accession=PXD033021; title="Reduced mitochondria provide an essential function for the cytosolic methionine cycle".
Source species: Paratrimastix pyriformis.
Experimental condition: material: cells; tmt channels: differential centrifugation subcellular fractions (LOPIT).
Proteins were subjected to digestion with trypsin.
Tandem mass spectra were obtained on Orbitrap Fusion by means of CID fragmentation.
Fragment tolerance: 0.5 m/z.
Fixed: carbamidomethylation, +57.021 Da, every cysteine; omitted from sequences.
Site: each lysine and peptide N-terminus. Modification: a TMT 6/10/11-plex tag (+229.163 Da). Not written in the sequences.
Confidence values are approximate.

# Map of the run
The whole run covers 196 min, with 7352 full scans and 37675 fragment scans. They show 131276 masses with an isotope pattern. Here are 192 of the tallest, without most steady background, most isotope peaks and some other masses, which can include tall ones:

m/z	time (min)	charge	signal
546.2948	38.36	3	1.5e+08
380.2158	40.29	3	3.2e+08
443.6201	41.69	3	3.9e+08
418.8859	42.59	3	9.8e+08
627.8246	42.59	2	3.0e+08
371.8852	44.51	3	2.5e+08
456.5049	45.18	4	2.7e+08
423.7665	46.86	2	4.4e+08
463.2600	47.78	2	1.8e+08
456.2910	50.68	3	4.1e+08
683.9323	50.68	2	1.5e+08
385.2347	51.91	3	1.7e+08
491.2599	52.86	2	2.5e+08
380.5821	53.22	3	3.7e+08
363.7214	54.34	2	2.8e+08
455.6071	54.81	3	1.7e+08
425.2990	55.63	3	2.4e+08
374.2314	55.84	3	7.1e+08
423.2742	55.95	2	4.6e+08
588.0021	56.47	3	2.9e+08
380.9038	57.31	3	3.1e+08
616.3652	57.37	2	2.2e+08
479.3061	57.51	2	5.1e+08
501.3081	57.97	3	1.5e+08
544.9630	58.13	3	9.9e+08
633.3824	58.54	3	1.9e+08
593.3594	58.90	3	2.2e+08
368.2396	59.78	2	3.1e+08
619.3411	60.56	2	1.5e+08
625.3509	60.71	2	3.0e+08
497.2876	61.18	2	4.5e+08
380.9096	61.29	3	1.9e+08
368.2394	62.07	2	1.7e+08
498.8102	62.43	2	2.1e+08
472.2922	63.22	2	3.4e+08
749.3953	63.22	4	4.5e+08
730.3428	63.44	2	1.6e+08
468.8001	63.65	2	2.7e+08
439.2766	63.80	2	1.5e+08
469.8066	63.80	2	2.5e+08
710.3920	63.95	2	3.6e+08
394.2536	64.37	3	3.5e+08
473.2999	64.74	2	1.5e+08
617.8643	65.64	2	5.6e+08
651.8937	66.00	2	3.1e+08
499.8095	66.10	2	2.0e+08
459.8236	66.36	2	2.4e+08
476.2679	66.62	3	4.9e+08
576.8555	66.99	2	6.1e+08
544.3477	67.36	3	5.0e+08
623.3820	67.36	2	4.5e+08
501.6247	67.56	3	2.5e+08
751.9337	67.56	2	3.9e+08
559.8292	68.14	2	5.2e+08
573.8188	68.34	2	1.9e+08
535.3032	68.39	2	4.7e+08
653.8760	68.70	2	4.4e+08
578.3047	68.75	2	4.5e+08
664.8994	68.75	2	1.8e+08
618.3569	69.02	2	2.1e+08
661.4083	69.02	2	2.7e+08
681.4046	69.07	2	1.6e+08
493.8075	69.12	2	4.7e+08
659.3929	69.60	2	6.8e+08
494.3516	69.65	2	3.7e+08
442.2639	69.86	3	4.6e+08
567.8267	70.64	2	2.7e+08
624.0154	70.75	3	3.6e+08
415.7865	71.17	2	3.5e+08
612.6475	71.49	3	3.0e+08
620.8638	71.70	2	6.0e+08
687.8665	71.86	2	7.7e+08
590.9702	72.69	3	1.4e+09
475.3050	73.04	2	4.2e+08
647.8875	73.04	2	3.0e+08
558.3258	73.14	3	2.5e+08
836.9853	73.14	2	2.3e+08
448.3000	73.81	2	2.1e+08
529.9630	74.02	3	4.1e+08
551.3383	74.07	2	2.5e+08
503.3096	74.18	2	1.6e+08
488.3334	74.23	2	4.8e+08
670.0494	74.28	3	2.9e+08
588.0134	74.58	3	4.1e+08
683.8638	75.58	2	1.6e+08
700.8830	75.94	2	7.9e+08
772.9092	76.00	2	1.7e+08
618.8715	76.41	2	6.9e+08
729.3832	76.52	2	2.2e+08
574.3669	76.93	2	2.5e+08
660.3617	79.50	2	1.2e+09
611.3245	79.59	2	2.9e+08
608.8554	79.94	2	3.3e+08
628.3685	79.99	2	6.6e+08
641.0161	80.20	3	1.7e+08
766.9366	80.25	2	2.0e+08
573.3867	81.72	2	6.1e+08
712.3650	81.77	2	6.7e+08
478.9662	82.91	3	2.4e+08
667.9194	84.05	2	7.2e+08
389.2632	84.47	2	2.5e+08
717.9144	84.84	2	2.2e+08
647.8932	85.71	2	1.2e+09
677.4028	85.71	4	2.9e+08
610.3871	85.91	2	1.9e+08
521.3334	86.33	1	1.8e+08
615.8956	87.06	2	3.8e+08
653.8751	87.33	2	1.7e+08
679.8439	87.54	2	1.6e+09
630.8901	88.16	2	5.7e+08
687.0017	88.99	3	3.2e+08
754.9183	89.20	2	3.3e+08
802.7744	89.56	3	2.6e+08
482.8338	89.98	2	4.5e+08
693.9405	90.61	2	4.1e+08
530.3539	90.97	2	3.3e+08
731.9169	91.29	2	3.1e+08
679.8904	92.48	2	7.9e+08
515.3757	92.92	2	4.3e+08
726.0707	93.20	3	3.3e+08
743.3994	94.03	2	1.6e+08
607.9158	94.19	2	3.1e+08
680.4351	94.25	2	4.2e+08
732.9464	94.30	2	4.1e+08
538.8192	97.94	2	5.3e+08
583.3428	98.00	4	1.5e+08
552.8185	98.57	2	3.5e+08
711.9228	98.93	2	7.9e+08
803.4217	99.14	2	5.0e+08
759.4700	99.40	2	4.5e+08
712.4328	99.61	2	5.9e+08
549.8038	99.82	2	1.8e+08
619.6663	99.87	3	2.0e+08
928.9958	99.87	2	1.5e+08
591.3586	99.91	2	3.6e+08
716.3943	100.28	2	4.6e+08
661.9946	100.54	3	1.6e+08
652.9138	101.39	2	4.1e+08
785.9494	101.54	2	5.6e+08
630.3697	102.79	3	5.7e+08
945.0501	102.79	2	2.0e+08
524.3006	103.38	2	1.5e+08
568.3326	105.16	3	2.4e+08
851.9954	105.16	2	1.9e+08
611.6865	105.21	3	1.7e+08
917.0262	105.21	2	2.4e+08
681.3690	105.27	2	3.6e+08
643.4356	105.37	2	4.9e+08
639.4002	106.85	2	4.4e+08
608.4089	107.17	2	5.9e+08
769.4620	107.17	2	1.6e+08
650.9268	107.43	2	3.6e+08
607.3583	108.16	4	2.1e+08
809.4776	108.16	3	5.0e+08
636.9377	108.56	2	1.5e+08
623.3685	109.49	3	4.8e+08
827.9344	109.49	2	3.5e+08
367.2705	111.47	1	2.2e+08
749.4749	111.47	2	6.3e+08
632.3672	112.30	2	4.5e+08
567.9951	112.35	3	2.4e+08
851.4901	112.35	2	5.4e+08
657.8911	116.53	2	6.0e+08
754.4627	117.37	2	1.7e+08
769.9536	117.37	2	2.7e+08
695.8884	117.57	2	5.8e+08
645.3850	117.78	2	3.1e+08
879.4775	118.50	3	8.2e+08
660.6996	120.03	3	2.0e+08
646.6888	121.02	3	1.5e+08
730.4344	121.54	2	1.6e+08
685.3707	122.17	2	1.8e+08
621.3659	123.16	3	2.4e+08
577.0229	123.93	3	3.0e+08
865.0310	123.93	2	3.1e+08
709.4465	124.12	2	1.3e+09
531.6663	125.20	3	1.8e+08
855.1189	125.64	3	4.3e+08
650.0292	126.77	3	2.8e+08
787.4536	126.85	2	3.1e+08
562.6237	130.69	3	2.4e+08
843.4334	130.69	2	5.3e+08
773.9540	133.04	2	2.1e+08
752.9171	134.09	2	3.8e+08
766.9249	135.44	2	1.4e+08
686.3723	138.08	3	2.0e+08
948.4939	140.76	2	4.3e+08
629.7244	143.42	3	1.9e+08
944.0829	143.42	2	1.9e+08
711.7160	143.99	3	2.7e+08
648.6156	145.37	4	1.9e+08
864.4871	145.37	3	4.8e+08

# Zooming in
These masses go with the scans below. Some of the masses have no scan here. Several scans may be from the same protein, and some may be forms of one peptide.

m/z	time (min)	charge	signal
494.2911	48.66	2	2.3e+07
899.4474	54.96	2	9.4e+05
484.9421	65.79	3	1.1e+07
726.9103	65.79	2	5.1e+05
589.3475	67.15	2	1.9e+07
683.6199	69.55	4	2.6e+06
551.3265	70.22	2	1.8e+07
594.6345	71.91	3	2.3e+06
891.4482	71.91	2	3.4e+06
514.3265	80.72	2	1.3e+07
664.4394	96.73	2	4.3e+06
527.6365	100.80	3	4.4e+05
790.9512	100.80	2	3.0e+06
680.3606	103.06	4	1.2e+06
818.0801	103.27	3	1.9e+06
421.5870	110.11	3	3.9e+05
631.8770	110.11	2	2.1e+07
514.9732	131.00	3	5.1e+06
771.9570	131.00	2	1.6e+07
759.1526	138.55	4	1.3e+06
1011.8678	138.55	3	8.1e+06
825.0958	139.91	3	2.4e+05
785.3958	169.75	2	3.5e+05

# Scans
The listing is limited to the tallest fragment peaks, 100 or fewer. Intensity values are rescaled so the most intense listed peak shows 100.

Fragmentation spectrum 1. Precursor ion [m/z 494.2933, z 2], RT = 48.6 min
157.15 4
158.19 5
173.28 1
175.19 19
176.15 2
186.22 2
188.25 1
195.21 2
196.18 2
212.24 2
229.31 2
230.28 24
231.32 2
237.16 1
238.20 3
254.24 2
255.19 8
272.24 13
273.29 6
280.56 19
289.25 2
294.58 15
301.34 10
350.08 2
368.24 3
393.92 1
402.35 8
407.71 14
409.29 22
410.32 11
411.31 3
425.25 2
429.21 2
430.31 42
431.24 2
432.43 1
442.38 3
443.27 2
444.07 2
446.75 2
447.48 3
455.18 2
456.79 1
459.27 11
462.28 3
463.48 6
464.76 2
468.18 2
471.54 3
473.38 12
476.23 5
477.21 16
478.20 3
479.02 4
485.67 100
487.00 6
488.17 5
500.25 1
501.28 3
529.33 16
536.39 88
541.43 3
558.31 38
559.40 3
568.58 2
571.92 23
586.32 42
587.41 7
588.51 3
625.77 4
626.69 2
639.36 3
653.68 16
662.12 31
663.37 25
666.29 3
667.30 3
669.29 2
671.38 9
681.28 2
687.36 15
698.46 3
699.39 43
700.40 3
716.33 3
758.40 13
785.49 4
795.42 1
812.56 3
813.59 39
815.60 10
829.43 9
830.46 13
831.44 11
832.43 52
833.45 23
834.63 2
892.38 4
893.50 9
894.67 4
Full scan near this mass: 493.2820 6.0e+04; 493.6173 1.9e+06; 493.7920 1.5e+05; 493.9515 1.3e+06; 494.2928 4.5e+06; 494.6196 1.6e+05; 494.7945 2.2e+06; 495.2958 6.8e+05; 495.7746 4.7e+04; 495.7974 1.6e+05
Peptide call: AEVGINR, confident, 99%
Annotation: 157.15: y1-H2O | 175.19: y1 | 230.28: y4++ | 289.25: y2 | 301.34: b1 | 402.35: y3 or a2 | 430.31: b2 | 431.24: b2 isotope | 459.27: y4 | 485.67: precursor-H2O++ | 501.28: a3 | 529.33: b3 | 558.31: y5 | 559.40: y5 isotope | 586.32: b4 | 587.41: b4 isotope | 669.29: y6-H2O | 671.38: a5 | 687.36: y6 | 699.39: b5 | 700.40: b5 isotope | 785.49: a6 | 813.59: b6

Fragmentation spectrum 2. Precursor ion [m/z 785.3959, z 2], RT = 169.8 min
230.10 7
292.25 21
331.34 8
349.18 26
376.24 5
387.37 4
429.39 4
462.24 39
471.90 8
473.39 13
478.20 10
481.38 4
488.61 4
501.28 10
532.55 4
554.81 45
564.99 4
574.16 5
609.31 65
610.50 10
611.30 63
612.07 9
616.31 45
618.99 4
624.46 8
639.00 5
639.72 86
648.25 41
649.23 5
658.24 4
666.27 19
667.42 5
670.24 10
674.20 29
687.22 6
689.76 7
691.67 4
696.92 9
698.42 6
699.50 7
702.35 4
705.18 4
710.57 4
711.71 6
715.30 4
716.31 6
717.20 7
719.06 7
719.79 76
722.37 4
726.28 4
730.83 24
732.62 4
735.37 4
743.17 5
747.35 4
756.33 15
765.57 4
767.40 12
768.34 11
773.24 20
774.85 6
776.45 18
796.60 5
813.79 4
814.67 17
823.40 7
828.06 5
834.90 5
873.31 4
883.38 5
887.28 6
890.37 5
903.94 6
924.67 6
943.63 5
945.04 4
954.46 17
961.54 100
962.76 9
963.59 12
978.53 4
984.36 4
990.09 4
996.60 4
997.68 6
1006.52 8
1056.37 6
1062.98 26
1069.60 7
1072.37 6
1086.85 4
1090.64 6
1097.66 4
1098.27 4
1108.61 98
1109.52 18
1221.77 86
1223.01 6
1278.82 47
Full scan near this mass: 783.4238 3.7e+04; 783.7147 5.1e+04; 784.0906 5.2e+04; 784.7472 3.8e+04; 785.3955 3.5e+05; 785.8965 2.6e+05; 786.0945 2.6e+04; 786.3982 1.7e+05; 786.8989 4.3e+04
Peptide call: AEADPTFFLGCL, confident, 99%
Annotation: 292.25: y2 | 349.18: y3 | 462.24: y4 | 473.39: a3 | 501.28: b3 | 609.31: y5 | 610.50: y5 isotope | 616.31: b4 | 756.33: y6 | 776.45: precursor-H2O++ | 954.46: y8 | 961.54: b7 | 1069.60: y9 | 1090.64: b8-H2O | 1108.61: b8 | 1109.52: b8 isotope | 1221.77: b9 | 1278.82: b10

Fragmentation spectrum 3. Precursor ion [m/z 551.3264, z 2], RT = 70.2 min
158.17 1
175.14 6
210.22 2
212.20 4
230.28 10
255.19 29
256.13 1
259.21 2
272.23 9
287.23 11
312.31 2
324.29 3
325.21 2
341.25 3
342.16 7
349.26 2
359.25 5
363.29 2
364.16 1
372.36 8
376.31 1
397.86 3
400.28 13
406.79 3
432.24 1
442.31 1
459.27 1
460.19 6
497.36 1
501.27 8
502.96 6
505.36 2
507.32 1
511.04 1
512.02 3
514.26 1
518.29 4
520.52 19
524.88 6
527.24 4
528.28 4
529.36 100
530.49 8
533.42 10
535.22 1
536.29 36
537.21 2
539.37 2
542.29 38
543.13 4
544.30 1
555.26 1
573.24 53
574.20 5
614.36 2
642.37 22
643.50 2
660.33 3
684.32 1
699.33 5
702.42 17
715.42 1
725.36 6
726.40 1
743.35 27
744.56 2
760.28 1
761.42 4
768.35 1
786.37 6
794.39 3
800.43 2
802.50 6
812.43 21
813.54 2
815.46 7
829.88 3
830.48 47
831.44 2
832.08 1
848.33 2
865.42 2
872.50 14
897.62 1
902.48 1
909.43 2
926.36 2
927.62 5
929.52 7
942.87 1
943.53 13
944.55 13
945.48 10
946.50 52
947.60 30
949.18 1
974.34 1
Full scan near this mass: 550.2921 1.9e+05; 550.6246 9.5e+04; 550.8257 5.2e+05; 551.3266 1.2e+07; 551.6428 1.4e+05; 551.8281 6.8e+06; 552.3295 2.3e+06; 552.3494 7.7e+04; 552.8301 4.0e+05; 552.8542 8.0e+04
Peptide call: GIELTSPR, confident, 99%
Annotation: 175.14: y1 | 255.19: y2-NH3 | 272.23: y2 | 287.23: b1 | 341.25: y3-H2O | 342.16: y3-NH3 | 359.25: y3 | 372.36: a2 | 400.28: b2 | 460.19: y4 | 501.27: a3 | 529.36: b3 | 530.49: b3 isotope | 542.29: precursor-H2O++ | 573.24: y5 | 574.20: y5 isotope | 614.36: a4 | 642.37: b4 | 643.50: b4 isotope | 702.42: y6 | 725.36: b5-H2O | 726.40: b5-H2O isotope | 743.35: b5 | 802.50: a6 | 812.43: b6-H2O | 813.54: b6-H2O isotope | 815.46: y7 | 830.48: b6 | 831.44: b6 isotope | 909.43: b7-H2O | 927.62: b7

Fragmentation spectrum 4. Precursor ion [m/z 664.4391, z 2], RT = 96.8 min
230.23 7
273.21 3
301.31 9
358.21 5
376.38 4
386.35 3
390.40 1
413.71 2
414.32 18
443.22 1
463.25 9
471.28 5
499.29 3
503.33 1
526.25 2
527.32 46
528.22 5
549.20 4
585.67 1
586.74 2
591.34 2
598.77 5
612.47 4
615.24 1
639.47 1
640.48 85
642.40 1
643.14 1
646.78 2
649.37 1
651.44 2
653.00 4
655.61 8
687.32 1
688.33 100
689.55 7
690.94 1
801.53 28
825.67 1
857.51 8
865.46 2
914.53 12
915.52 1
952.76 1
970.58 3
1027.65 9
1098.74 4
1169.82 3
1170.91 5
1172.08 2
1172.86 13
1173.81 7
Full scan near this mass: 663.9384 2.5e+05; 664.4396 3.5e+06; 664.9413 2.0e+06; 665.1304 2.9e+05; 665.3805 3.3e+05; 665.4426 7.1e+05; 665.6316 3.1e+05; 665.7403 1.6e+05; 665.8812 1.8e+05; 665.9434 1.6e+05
Peptide call: ALLLPQSK, confident, 99%
Annotation: 273.21: a1 | 301.31: b1 | 358.21: y1-H2O | 376.38: y1 | 386.35: a2 | 414.32: b2 | 463.25: y2 | 499.29: a3 | 527.32: b3 | 528.22: b3 isotope | 591.34: y3 | 612.47: a4 | 640.48: b4 | 655.61: precursor-H2O++ | 688.33: y4 | 801.53: y5 | 914.53: y6 | 915.52: y6 isotope | 1027.65: y7

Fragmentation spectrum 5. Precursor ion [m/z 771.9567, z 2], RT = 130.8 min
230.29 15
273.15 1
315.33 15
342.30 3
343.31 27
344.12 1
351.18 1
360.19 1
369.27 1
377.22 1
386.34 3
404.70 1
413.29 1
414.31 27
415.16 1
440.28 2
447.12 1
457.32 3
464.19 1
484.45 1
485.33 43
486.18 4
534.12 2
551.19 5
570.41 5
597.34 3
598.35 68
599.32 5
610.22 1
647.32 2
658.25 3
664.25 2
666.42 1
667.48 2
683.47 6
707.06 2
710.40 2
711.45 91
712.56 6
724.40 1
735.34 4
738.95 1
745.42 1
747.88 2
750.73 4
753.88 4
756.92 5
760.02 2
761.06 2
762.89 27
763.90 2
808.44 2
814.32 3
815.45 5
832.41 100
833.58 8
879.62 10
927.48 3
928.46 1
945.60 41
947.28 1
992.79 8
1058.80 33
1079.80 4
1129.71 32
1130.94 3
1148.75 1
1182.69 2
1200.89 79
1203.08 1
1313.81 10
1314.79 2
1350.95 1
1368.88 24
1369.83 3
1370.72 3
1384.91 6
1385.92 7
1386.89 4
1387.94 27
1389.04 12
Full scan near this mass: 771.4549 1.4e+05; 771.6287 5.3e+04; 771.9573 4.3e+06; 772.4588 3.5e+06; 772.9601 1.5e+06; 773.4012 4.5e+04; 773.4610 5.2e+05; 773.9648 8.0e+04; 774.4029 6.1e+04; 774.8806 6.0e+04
Peptide call: IAALLPALSSSDR, confident, 99%
Annotation: 315.33: a1 | 343.31: b1 | 386.34: a2 | 414.31: b2 | 415.16: b2 isotope | 457.32: a3 | 485.33: b3 | 486.18: b3 isotope | 551.19: y5 | 570.41: a4 | 598.35: b4 | 599.32: b4 isotope | 664.25: y6 | 683.47: a5 | 711.45: b5 | 712.56: b5 isotope | 735.34: y7 | 762.89: precursor-H2O++ | 814.32: y8-H2O | 815.45: y8-NH3 | 832.41: y8 | 833.58: y8 isotope | 879.62: b7 | 927.48: y9-H2O | 945.60: y9 | 992.79: b8 | 1058.80: y10 | 1079.80: b9 | 1129.71: y11 | 1182.69: y12-H2O | 1200.89: y12 | 1368.88: b12 | 1369.83: b12 isotope

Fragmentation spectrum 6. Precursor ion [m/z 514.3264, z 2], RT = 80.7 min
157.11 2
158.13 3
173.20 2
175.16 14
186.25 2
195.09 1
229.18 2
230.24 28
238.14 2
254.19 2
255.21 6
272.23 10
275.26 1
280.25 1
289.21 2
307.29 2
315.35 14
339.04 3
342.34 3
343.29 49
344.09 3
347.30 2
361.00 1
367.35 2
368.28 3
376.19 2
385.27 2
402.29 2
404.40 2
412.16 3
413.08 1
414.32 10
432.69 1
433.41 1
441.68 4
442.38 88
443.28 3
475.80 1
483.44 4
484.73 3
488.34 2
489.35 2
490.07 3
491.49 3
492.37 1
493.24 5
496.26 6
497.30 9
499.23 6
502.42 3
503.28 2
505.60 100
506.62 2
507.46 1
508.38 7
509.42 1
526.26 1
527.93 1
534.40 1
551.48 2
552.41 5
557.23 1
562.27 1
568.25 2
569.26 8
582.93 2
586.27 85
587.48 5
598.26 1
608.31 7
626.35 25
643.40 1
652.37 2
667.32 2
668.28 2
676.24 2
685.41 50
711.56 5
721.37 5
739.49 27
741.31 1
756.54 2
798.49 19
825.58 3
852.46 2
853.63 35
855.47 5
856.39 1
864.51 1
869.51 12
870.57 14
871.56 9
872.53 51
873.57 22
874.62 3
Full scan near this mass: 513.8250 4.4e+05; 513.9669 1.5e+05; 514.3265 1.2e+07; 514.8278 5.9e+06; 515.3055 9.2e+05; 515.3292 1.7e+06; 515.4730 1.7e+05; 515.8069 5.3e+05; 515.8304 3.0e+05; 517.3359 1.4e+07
Peptide call: LVPSLNR, fairly confident, 90%
Annotation: 157.11: y1-H2O | 158.13: y1-NH3 | 175.16: y1 | 272.23: y2-NH3 | 289.21: y2 | 315.35: a1 | 343.29: b1 | 385.27: y3-NH3 | 402.29: y3 | 414.32: a2 | 442.38: b2 | 443.28: b2 isotope | 489.35: y4 | 505.60: precursor-H2O++ | 568.25: y5-H2O | 569.26: y5-NH3 | 586.27: y5 | 626.35: b4 | 685.41: y6 | 711.56: a5 | 739.49: b5 | 825.58: a6 | 853.63: b6

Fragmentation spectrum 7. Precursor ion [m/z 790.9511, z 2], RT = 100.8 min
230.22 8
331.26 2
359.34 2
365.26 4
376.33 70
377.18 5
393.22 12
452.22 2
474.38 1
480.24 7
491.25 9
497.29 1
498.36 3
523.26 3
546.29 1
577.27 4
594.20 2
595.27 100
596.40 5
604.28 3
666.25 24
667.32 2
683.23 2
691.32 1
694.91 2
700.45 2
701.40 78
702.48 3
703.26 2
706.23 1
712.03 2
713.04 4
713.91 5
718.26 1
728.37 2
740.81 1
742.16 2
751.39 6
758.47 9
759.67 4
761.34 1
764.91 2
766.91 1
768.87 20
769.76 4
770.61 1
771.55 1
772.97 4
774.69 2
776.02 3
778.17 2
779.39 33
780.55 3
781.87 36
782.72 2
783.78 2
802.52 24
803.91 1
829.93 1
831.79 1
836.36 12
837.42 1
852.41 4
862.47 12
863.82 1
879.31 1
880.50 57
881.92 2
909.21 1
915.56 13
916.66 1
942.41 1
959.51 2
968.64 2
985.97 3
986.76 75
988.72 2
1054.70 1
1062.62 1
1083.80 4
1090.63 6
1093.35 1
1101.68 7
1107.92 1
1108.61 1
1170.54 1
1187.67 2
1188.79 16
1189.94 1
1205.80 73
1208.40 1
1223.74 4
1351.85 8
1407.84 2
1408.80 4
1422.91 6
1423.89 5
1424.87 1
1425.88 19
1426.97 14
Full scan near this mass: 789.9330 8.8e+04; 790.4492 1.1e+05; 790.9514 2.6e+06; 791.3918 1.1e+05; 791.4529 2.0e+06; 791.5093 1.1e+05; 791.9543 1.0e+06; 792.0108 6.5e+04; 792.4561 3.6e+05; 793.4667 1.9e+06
Peptide call: YSDALTPLDK, confident, 99%
Annotation: 365.26: a1 | 376.33: y1 | 377.18: y1 isotope | 393.22: b1 | 452.22: a2 | 480.24: b2 | 491.25: y2 | 577.27: b3-H2O | 595.27: b3 | 596.40: b3 isotope | 604.28: y3 | 666.25: b4 | 667.32: b4 isotope | 701.40: y4 | 702.48: y4 isotope | 751.39: a5 | 779.39: b5 | 780.55: b5 isotope | 781.87: precursor-H2O++ | 802.52: y5 | 852.41: a6 | 862.47: b6-H2O | 880.50: b6 | 915.56: y6 | 916.66: y6 isotope | 968.64: y7-H2O | 986.76: y7 | 1090.63: b8 | 1101.68: y8 | 1187.67: b9-H2O | 1188.79: y9 | 1189.94: y9 isotope | 1205.80: b9

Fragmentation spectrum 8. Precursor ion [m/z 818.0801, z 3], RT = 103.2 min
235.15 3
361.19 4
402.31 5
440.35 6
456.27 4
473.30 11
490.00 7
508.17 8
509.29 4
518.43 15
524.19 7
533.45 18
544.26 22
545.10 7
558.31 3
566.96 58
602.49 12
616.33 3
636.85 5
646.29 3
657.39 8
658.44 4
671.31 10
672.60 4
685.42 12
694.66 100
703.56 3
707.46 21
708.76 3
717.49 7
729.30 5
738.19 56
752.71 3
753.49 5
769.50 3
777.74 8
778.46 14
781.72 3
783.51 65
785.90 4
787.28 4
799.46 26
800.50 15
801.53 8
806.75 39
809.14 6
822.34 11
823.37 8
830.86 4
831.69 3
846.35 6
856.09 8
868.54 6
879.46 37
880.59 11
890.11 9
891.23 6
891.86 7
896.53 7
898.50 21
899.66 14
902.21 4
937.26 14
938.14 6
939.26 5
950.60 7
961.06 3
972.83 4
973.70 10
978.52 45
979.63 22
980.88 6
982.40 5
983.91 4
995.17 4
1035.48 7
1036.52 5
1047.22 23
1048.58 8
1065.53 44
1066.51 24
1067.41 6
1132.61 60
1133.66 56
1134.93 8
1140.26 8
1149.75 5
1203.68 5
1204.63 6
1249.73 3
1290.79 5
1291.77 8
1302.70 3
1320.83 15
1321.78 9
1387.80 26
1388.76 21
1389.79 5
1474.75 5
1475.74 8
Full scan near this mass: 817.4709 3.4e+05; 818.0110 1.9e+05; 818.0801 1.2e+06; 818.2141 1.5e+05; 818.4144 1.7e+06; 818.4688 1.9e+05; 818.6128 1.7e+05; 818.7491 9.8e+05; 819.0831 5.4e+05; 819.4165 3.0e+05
Peptide call: ATAAYDGVSPSAPHVQYFWR, confident, 99%
Annotation: 361.19: y2 | 402.31: b2 | 473.30: b3 | 518.43: y7++ | 533.45: b9++ | 544.26: b4 or y14+++ | 566.96: y8++ | 602.49: y9++ | 671.31: y4 | 685.42: y11-H2O++ | 694.66: y11++ | 707.46: b5 | 738.19: y12++ | 777.74: b14++ | 799.46: y5 | 800.50: y5 isotope | 822.34: b6 | 879.46: b7 | 880.59: b7 isotope | 898.50: y6 | 899.66: y6 isotope | 950.60: a8 | 978.52: b8 | 979.63: b8 isotope | 1035.48: y7 | 1036.52: y7 isotope | 1065.53: b9 | 1066.51: b9 isotope | 1132.61: y8 | 1203.68: y9 | 1249.73: b11 | 1290.79: y10 | 1302.70: b12-H2O | 1320.83: b12 | 1321.78: b12 isotope | 1387.80: y11 | 1388.76: y11 isotope | 1474.75: y12

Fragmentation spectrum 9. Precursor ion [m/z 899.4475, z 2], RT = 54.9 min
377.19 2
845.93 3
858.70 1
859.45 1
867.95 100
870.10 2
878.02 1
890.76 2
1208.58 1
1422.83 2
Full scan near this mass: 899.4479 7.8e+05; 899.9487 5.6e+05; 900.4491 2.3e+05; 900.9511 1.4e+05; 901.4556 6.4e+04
Peptide call: M[+15.9949]NVTTAQEVSDTTR, tentative, 60%
Annotation: 1208.58: y11

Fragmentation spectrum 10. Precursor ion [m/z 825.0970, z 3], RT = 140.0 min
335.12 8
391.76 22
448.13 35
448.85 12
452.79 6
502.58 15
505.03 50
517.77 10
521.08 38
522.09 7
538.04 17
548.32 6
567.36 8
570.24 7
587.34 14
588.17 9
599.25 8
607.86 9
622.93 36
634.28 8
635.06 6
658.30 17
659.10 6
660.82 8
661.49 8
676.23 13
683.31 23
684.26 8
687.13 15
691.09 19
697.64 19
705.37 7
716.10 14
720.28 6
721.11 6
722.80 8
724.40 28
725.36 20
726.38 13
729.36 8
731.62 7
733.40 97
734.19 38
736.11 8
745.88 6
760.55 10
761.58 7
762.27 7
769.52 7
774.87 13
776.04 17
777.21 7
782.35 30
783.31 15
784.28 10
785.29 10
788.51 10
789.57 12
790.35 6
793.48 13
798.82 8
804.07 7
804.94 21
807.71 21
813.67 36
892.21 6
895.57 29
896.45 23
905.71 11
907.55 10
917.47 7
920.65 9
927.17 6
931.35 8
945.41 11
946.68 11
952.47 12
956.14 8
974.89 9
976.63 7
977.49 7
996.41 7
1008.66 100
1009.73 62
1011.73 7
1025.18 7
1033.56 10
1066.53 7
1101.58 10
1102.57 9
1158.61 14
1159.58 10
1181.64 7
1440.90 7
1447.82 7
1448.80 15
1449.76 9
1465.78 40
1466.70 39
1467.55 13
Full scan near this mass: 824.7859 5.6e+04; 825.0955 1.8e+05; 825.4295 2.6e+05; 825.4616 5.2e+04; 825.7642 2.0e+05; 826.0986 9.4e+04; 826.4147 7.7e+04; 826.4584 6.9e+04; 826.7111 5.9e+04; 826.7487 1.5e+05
Peptide call: DPGLAVLIPTSNNFNGLGECR, confident, 99%
Annotation: 335.12: y2 | 505.03: b8++ | 521.08: y4 | 522.09: y4 isotope | 683.31: b5 | 684.26: b5 isotope | 691.09: y6 | 724.40: y13-H2O++ | 733.40: y13++ | 782.35: b6 | 783.31: b6 isotope | 895.57: b7 | 920.65: b16++ | 931.35: y17++ | 952.47: y8 | 996.41: b18-H2O++ | 1008.66: b8 | 1009.73: b8 isotope | 1066.53: y9 | 1465.78: y13 | 1466.70: y13 isotope

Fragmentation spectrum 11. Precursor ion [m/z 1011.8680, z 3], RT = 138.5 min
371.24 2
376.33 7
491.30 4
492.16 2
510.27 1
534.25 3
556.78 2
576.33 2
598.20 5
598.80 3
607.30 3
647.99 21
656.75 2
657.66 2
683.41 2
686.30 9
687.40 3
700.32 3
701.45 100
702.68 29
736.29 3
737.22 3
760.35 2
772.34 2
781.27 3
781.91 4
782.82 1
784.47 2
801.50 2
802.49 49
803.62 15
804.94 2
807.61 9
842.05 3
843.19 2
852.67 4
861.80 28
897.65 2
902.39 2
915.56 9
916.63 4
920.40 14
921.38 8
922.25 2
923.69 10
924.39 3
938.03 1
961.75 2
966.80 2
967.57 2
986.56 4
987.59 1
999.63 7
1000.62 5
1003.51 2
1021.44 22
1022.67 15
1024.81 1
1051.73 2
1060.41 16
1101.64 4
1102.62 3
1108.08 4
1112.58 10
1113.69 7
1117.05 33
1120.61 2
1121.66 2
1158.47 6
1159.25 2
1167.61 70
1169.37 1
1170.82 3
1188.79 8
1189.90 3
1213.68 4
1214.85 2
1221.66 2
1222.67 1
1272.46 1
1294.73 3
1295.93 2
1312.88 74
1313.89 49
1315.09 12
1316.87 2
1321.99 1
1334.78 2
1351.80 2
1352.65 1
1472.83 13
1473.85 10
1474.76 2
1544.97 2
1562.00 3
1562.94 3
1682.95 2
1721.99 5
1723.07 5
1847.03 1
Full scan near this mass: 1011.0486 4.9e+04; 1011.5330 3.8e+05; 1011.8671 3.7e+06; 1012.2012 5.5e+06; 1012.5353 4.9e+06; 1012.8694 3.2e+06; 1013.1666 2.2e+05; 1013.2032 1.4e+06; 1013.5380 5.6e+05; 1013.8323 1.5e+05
Against scan 7, the neutral mass is about 1452.69 Da heavier. Shared peaks include that scan's y1, y2, y4, y5, y6, y7, y8 and y9.
Peptide call: SGPTNPSEITVCPLYSDALTPLDK, confident, 99%
Annotation: 376.33: y1 | 491.30: y2 | 492.16: y2 isotope | 683.41: y4-H2O | 686.30: b5 | 687.40: b5 isotope | 701.45: y4 | 802.49: y5 | 803.62: y5 isotope | 842.05: b14++ | 861.80: y13++ | 915.56: y6 | 916.63: y6 isotope | 923.69: b15++ | 961.75: y15++ | 986.56: y7 | 987.59: y7 isotope | 999.63: b8 | 1000.62: b8 isotope | 1060.41: b18++ | 1101.64: y8 | 1102.62: y8 isotope | 1112.58: b9 | 1113.69: b9 isotope | 1117.05: b19++ | 1188.79: y9 | 1189.90: y9 isotope | 1213.68: b10 | 1214.85: b10 isotope | 1294.73: b11-H2O | 1295.93: b11-H2O isotope | 1312.88: b11 | 1313.89: b11 isotope | 1472.83: b12 | 1473.85: b12 isotope | 1562.00: y12 | 1562.94: y12 isotope | 1721.99: y13 | 1723.07: y13 isotope

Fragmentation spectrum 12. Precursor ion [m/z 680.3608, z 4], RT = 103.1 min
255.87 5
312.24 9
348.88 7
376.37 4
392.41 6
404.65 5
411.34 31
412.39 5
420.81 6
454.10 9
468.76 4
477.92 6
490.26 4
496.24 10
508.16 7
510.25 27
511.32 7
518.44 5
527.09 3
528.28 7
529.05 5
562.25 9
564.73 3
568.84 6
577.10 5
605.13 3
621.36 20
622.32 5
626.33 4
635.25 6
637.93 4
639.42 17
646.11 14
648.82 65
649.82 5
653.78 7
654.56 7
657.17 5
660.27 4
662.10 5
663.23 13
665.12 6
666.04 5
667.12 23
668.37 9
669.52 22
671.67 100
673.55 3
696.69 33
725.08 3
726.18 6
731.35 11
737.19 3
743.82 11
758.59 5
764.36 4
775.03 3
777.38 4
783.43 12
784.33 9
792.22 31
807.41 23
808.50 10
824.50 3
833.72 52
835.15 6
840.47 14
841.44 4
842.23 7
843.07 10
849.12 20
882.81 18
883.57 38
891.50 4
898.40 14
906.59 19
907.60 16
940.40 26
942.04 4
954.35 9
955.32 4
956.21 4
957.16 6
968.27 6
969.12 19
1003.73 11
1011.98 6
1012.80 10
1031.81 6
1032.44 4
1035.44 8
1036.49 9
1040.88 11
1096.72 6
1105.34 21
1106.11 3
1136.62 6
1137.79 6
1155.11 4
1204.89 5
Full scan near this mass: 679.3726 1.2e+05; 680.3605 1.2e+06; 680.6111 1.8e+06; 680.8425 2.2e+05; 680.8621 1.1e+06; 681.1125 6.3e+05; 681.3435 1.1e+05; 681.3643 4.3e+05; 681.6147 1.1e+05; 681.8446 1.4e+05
Peptide call: YDLWVETPHPVVVNGSGEVVHR, confident, 99%
Annotation: 312.24: y2 | 411.34: y3 | 412.39: y3 isotope | 496.24: y14+++ | 508.16: b2 | 510.25: y4 | 511.32: y4 isotope | 562.25: y16+++ | 621.36: b3 | 622.32: b3 isotope | 626.33: y12++ | 639.42: y5 | 696.69: y6 | 743.82: y14++ | 783.43: y7 | 792.22: y15++ | 807.41: b4 | 808.50: b4 isotope | 833.72: b12++ | 840.47: y8 | 841.44: y8 isotope | 849.12: b21+++ | 906.59: b5 | 940.40: b14++ | 954.35: y9 | 955.32: y9 isotope | 1036.49: y10-NH3 | 1040.88: b17++ or y19-H2O++ | 1105.34: b18++ | 1136.62: b7

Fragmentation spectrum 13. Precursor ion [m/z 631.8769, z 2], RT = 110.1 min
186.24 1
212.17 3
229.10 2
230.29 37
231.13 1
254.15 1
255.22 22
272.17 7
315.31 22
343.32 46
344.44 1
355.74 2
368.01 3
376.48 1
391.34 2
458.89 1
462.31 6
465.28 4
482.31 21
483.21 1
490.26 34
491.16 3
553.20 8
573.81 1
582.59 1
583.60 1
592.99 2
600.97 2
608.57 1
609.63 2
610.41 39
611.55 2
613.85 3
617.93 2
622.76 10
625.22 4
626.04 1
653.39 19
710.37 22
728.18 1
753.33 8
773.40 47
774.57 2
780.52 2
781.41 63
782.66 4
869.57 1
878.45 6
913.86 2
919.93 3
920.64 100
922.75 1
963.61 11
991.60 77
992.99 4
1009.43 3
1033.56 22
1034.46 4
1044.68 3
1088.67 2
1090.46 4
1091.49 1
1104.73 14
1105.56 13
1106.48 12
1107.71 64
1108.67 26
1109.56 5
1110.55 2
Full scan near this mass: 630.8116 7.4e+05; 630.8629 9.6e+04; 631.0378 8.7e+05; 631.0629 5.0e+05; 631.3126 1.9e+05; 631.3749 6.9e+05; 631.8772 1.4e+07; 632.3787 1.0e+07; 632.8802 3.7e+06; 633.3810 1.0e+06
Peptide call: LFYGAPLPR, confident, 99%
Annotation: 255.22: y2-NH3 | 272.17: y2 | 315.31: a1 | 343.32: b1 | 462.31: a2 | 465.28: y4-NH3 | 482.31: y4 | 483.21: y4 isotope | 490.26: b2 | 491.16: b2 isotope | 553.20: y5 | 610.41: y6 | 611.55: y6 isotope | 622.76: precursor-H2O++ | 653.39: b3 | 710.37: b4 | 773.40: y7 | 774.57: y7 isotope | 781.41: b5 | 878.45: b6 | 920.64: y8 | 963.61: a7 | 991.60: b7 | 1088.67: b8

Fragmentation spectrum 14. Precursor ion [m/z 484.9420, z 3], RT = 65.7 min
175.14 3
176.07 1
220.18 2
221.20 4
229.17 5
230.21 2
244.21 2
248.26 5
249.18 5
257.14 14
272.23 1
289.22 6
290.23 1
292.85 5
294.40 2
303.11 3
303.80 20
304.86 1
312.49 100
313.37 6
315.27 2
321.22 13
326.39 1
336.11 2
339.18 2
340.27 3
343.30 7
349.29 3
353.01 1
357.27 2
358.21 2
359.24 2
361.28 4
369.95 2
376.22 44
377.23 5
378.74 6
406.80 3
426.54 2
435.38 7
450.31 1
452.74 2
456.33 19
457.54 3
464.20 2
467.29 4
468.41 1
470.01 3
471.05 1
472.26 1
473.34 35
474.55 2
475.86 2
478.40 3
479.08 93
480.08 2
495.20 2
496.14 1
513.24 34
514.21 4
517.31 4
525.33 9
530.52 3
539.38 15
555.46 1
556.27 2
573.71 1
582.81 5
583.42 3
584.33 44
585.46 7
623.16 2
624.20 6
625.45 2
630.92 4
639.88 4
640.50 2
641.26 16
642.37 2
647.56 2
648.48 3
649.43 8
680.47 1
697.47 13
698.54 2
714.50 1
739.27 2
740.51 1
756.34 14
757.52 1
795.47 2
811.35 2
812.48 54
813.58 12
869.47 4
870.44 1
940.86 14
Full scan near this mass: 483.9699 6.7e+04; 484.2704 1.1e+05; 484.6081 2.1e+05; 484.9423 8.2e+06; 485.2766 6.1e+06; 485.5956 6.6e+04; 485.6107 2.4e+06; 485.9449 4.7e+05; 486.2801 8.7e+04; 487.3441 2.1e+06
Peptide call: LLQLDQHSNR, confident, 99%
Annotation: 175.14: y1 | 257.14: y4++ | 289.22: y2 | 321.22: y5++ | 343.30: b1 | 358.21: y3-H2O | 376.22: y3 | 377.23: y3 isotope | 378.74: y6++ | 406.80: b5++ | 435.38: y7++ | 456.33: b2 | 479.08: precursor-H2O+++ | 513.24: y4 | 514.21: y4 isotope | 539.38: b7++ | 582.81: b8++ | 584.33: b3 | 585.46: b3 isotope | 639.88: b9++ | 641.26: y5 | 642.37: y5 isotope | 697.47: b4 | 698.54: b4 isotope | 756.34: y6 | 757.52: y6 isotope | 812.48: b5 | 813.58: b5 isotope | 869.47: y7 | 870.44: y7 isotope

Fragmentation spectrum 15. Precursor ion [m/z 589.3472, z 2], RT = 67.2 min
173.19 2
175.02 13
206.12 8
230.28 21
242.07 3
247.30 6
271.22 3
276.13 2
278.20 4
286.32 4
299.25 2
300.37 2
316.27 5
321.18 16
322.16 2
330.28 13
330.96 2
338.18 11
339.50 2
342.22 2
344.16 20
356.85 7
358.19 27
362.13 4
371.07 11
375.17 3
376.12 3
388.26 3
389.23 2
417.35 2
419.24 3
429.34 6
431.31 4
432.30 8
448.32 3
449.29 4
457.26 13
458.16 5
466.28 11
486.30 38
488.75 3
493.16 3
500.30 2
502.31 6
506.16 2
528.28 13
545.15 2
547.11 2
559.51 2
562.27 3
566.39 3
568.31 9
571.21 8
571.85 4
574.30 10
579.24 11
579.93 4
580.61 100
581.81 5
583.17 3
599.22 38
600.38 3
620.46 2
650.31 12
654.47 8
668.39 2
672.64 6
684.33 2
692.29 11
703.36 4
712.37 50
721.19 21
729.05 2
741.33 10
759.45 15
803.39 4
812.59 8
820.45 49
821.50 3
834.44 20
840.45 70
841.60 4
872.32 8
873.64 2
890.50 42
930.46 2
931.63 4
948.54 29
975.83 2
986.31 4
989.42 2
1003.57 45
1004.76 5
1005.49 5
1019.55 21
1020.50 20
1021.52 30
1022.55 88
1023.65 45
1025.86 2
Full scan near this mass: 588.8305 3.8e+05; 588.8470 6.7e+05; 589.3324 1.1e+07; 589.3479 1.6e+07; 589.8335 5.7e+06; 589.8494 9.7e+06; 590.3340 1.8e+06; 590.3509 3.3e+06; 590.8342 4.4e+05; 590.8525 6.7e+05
Peptide call: QQILQYR, confident, 99%
Annotation: 175.02: y1 | 321.18: y2-NH3 | 330.28: a1 | 338.18: y2 | 358.19: b1 | 466.28: y3 | 486.30: b2 | 562.27: y4-NH3 | 579.24: y4 | 580.61: precursor-H2O++ | 599.22: b3 | 600.38: b3 isotope | 692.29: y5 | 712.37: b4 | 803.39: y6-NH3 | 820.45: y6 | 821.50: y6 isotope | 840.45: b5 | 841.60: b5 isotope | 1003.57: b6 | 1004.76: b6 isotope

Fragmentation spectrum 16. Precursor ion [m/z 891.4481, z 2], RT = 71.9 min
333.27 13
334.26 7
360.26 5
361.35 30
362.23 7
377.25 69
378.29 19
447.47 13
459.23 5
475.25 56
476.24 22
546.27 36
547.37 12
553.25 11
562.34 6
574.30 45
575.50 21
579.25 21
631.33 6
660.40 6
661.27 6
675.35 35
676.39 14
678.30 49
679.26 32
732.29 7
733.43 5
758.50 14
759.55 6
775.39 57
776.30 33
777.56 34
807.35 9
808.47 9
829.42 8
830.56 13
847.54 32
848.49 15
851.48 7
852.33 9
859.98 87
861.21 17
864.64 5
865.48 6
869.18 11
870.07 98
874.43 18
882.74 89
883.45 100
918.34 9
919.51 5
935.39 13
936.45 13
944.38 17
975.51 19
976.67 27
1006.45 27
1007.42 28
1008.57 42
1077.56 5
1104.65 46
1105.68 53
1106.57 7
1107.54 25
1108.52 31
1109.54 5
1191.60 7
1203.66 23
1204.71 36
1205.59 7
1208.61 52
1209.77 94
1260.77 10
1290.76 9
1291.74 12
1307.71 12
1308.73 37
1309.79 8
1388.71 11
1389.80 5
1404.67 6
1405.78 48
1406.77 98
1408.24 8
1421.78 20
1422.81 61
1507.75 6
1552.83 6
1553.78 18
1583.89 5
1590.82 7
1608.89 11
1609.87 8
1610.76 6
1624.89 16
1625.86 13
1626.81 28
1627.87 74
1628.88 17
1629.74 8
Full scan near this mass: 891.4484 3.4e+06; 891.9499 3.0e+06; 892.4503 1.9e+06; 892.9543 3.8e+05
Peptide call: MNVTTAQEVSDTTR, confident, 99%
Annotation: 333.27: a1 | 360.26: y3-NH3 | 361.35: b1 | 362.23: b1 isotope | 377.25: y3 | 378.29: y3 isotope | 459.23: y8-H2O++ | 475.25: b2 | 476.24: b2 isotope | 546.27: a3 | 562.34: y5-NH3 | 574.30: b3 | 575.50: b3 isotope | 579.25: y5 | 660.40: y6-H2O | 661.27: y6-NH3 | 675.35: b4 | 676.39: b4 isotope | 678.30: y6 | 758.50: b5-H2O | 759.55: b5-H2O isotope | 807.35: y7 | 829.42: b6-H2O | 830.56: b6-NH3 | 847.54: b6 | 848.49: b6 isotope | 882.74: precursor-H2O++ | 935.39: y8 | 975.51: b7 | 1006.45: y9 | 1104.65: b8 | 1107.54: y10 | 1191.60: y11-NH3 | 1203.66: b9 | 1208.61: y11 | 1290.76: b10 | 1307.71: y12 | 1388.71: b11-NH3 | 1389.80: b11-NH3 isotope | 1404.67: y13-NH3 | 1405.78: b11 | 1421.78: y13 | 1590.82: b13-NH3

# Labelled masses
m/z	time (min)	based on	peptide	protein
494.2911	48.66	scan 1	AEVGINR	HECT E3 ubiquitin ligase (A0ABQ8U8Q8)
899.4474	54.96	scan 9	M[+15.9949]NVTTAQEVSDTTR (uncertain)	HECT E3 ubiquitin ligase (A0ABQ8U8Q8), if the peptide is right
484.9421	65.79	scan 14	LLQLDQHSNR	HECT E3 ubiquitin ligase (A0ABQ8U8Q8)
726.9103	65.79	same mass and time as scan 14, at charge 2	LLQLDQHSNR	HECT E3 ubiquitin ligase (A0ABQ8U8Q8)
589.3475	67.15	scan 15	QQILQYR	HECT E3 ubiquitin ligase (A0ABQ8U8Q8)
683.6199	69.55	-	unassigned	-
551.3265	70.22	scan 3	GIELTSPR	HECT E3 ubiquitin ligase (A0ABQ8U8Q8)
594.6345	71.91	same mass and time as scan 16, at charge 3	MNVTTAQEVSDTTR	HECT E3 ubiquitin ligase (A0ABQ8U8Q8)
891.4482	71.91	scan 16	MNVTTAQEVSDTTR	HECT E3 ubiquitin ligase (A0ABQ8U8Q8)
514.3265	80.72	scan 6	LVPSLNR	HECT E3 ubiquitin ligase (A0ABQ8U8Q8)
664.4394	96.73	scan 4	ALLLPQSK	HECT E3 ubiquitin ligase (A0ABQ8U8Q8)
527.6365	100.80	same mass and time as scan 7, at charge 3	YSDALTPLDK	HECT E3 ubiquitin ligase (A0ABQ8U8Q8)
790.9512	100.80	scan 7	YSDALTPLDK	HECT E3 ubiquitin ligase (A0ABQ8U8Q8)
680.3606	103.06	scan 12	YDLWVETPHPVVVNGSGEVVHR	HECT E3 ubiquitin ligase (A0ABQ8U8Q8)
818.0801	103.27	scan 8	ATAAYDGVSPSAPHVQYFWR	HECT E3 ubiquitin ligase (A0ABQ8U8Q8)
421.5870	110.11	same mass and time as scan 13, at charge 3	LFYGAPLPR	HECT E3 ubiquitin ligase (A0ABQ8U8Q8)
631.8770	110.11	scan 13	LFYGAPLPR	HECT E3 ubiquitin ligase (A0ABQ8U8Q8)
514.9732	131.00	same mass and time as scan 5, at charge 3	IAALLPALSSSDR	HECT E3 ubiquitin ligase (A0ABQ8U8Q8)
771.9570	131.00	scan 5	IAALLPALSSSDR	HECT E3 ubiquitin ligase (A0ABQ8U8Q8)
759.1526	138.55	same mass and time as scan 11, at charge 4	SGPTNPSEITVCPLYSDALTPLDK	HECT E3 ubiquitin ligase (A0ABQ8U8Q8)
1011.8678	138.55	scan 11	SGPTNPSEITVCPLYSDALTPLDK	HECT E3 ubiquitin ligase (A0ABQ8U8Q8)
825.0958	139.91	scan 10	DPGLAVLIPTSNNFNGLGECR	HECT E3 ubiquitin ligase (A0ABQ8U8Q8)
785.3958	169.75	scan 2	AEADPTFFLGCL	HECT E3 ubiquitin ligase (A0ABQ8U8Q8)

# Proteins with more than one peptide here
- Scans 1, 2, 3, 4, 5, 6, 7, 8, 10, 11, 12, 13, 14, 15 and 16: 15 peptides of HECT E3 ubiquitin ligase (PAPYR_11101, A0ABQ8U8Q8). These scans cover residues 2471-2484, 2559-2574, 2685-2697, 2725-2748, 2784-2805, 2869-2876, 3141-3157, 3231-3251, 3281-3292, 3385-3391, 3418-3425 and 3467-3486 of its 3582 residues. Scan 9 may belong here too.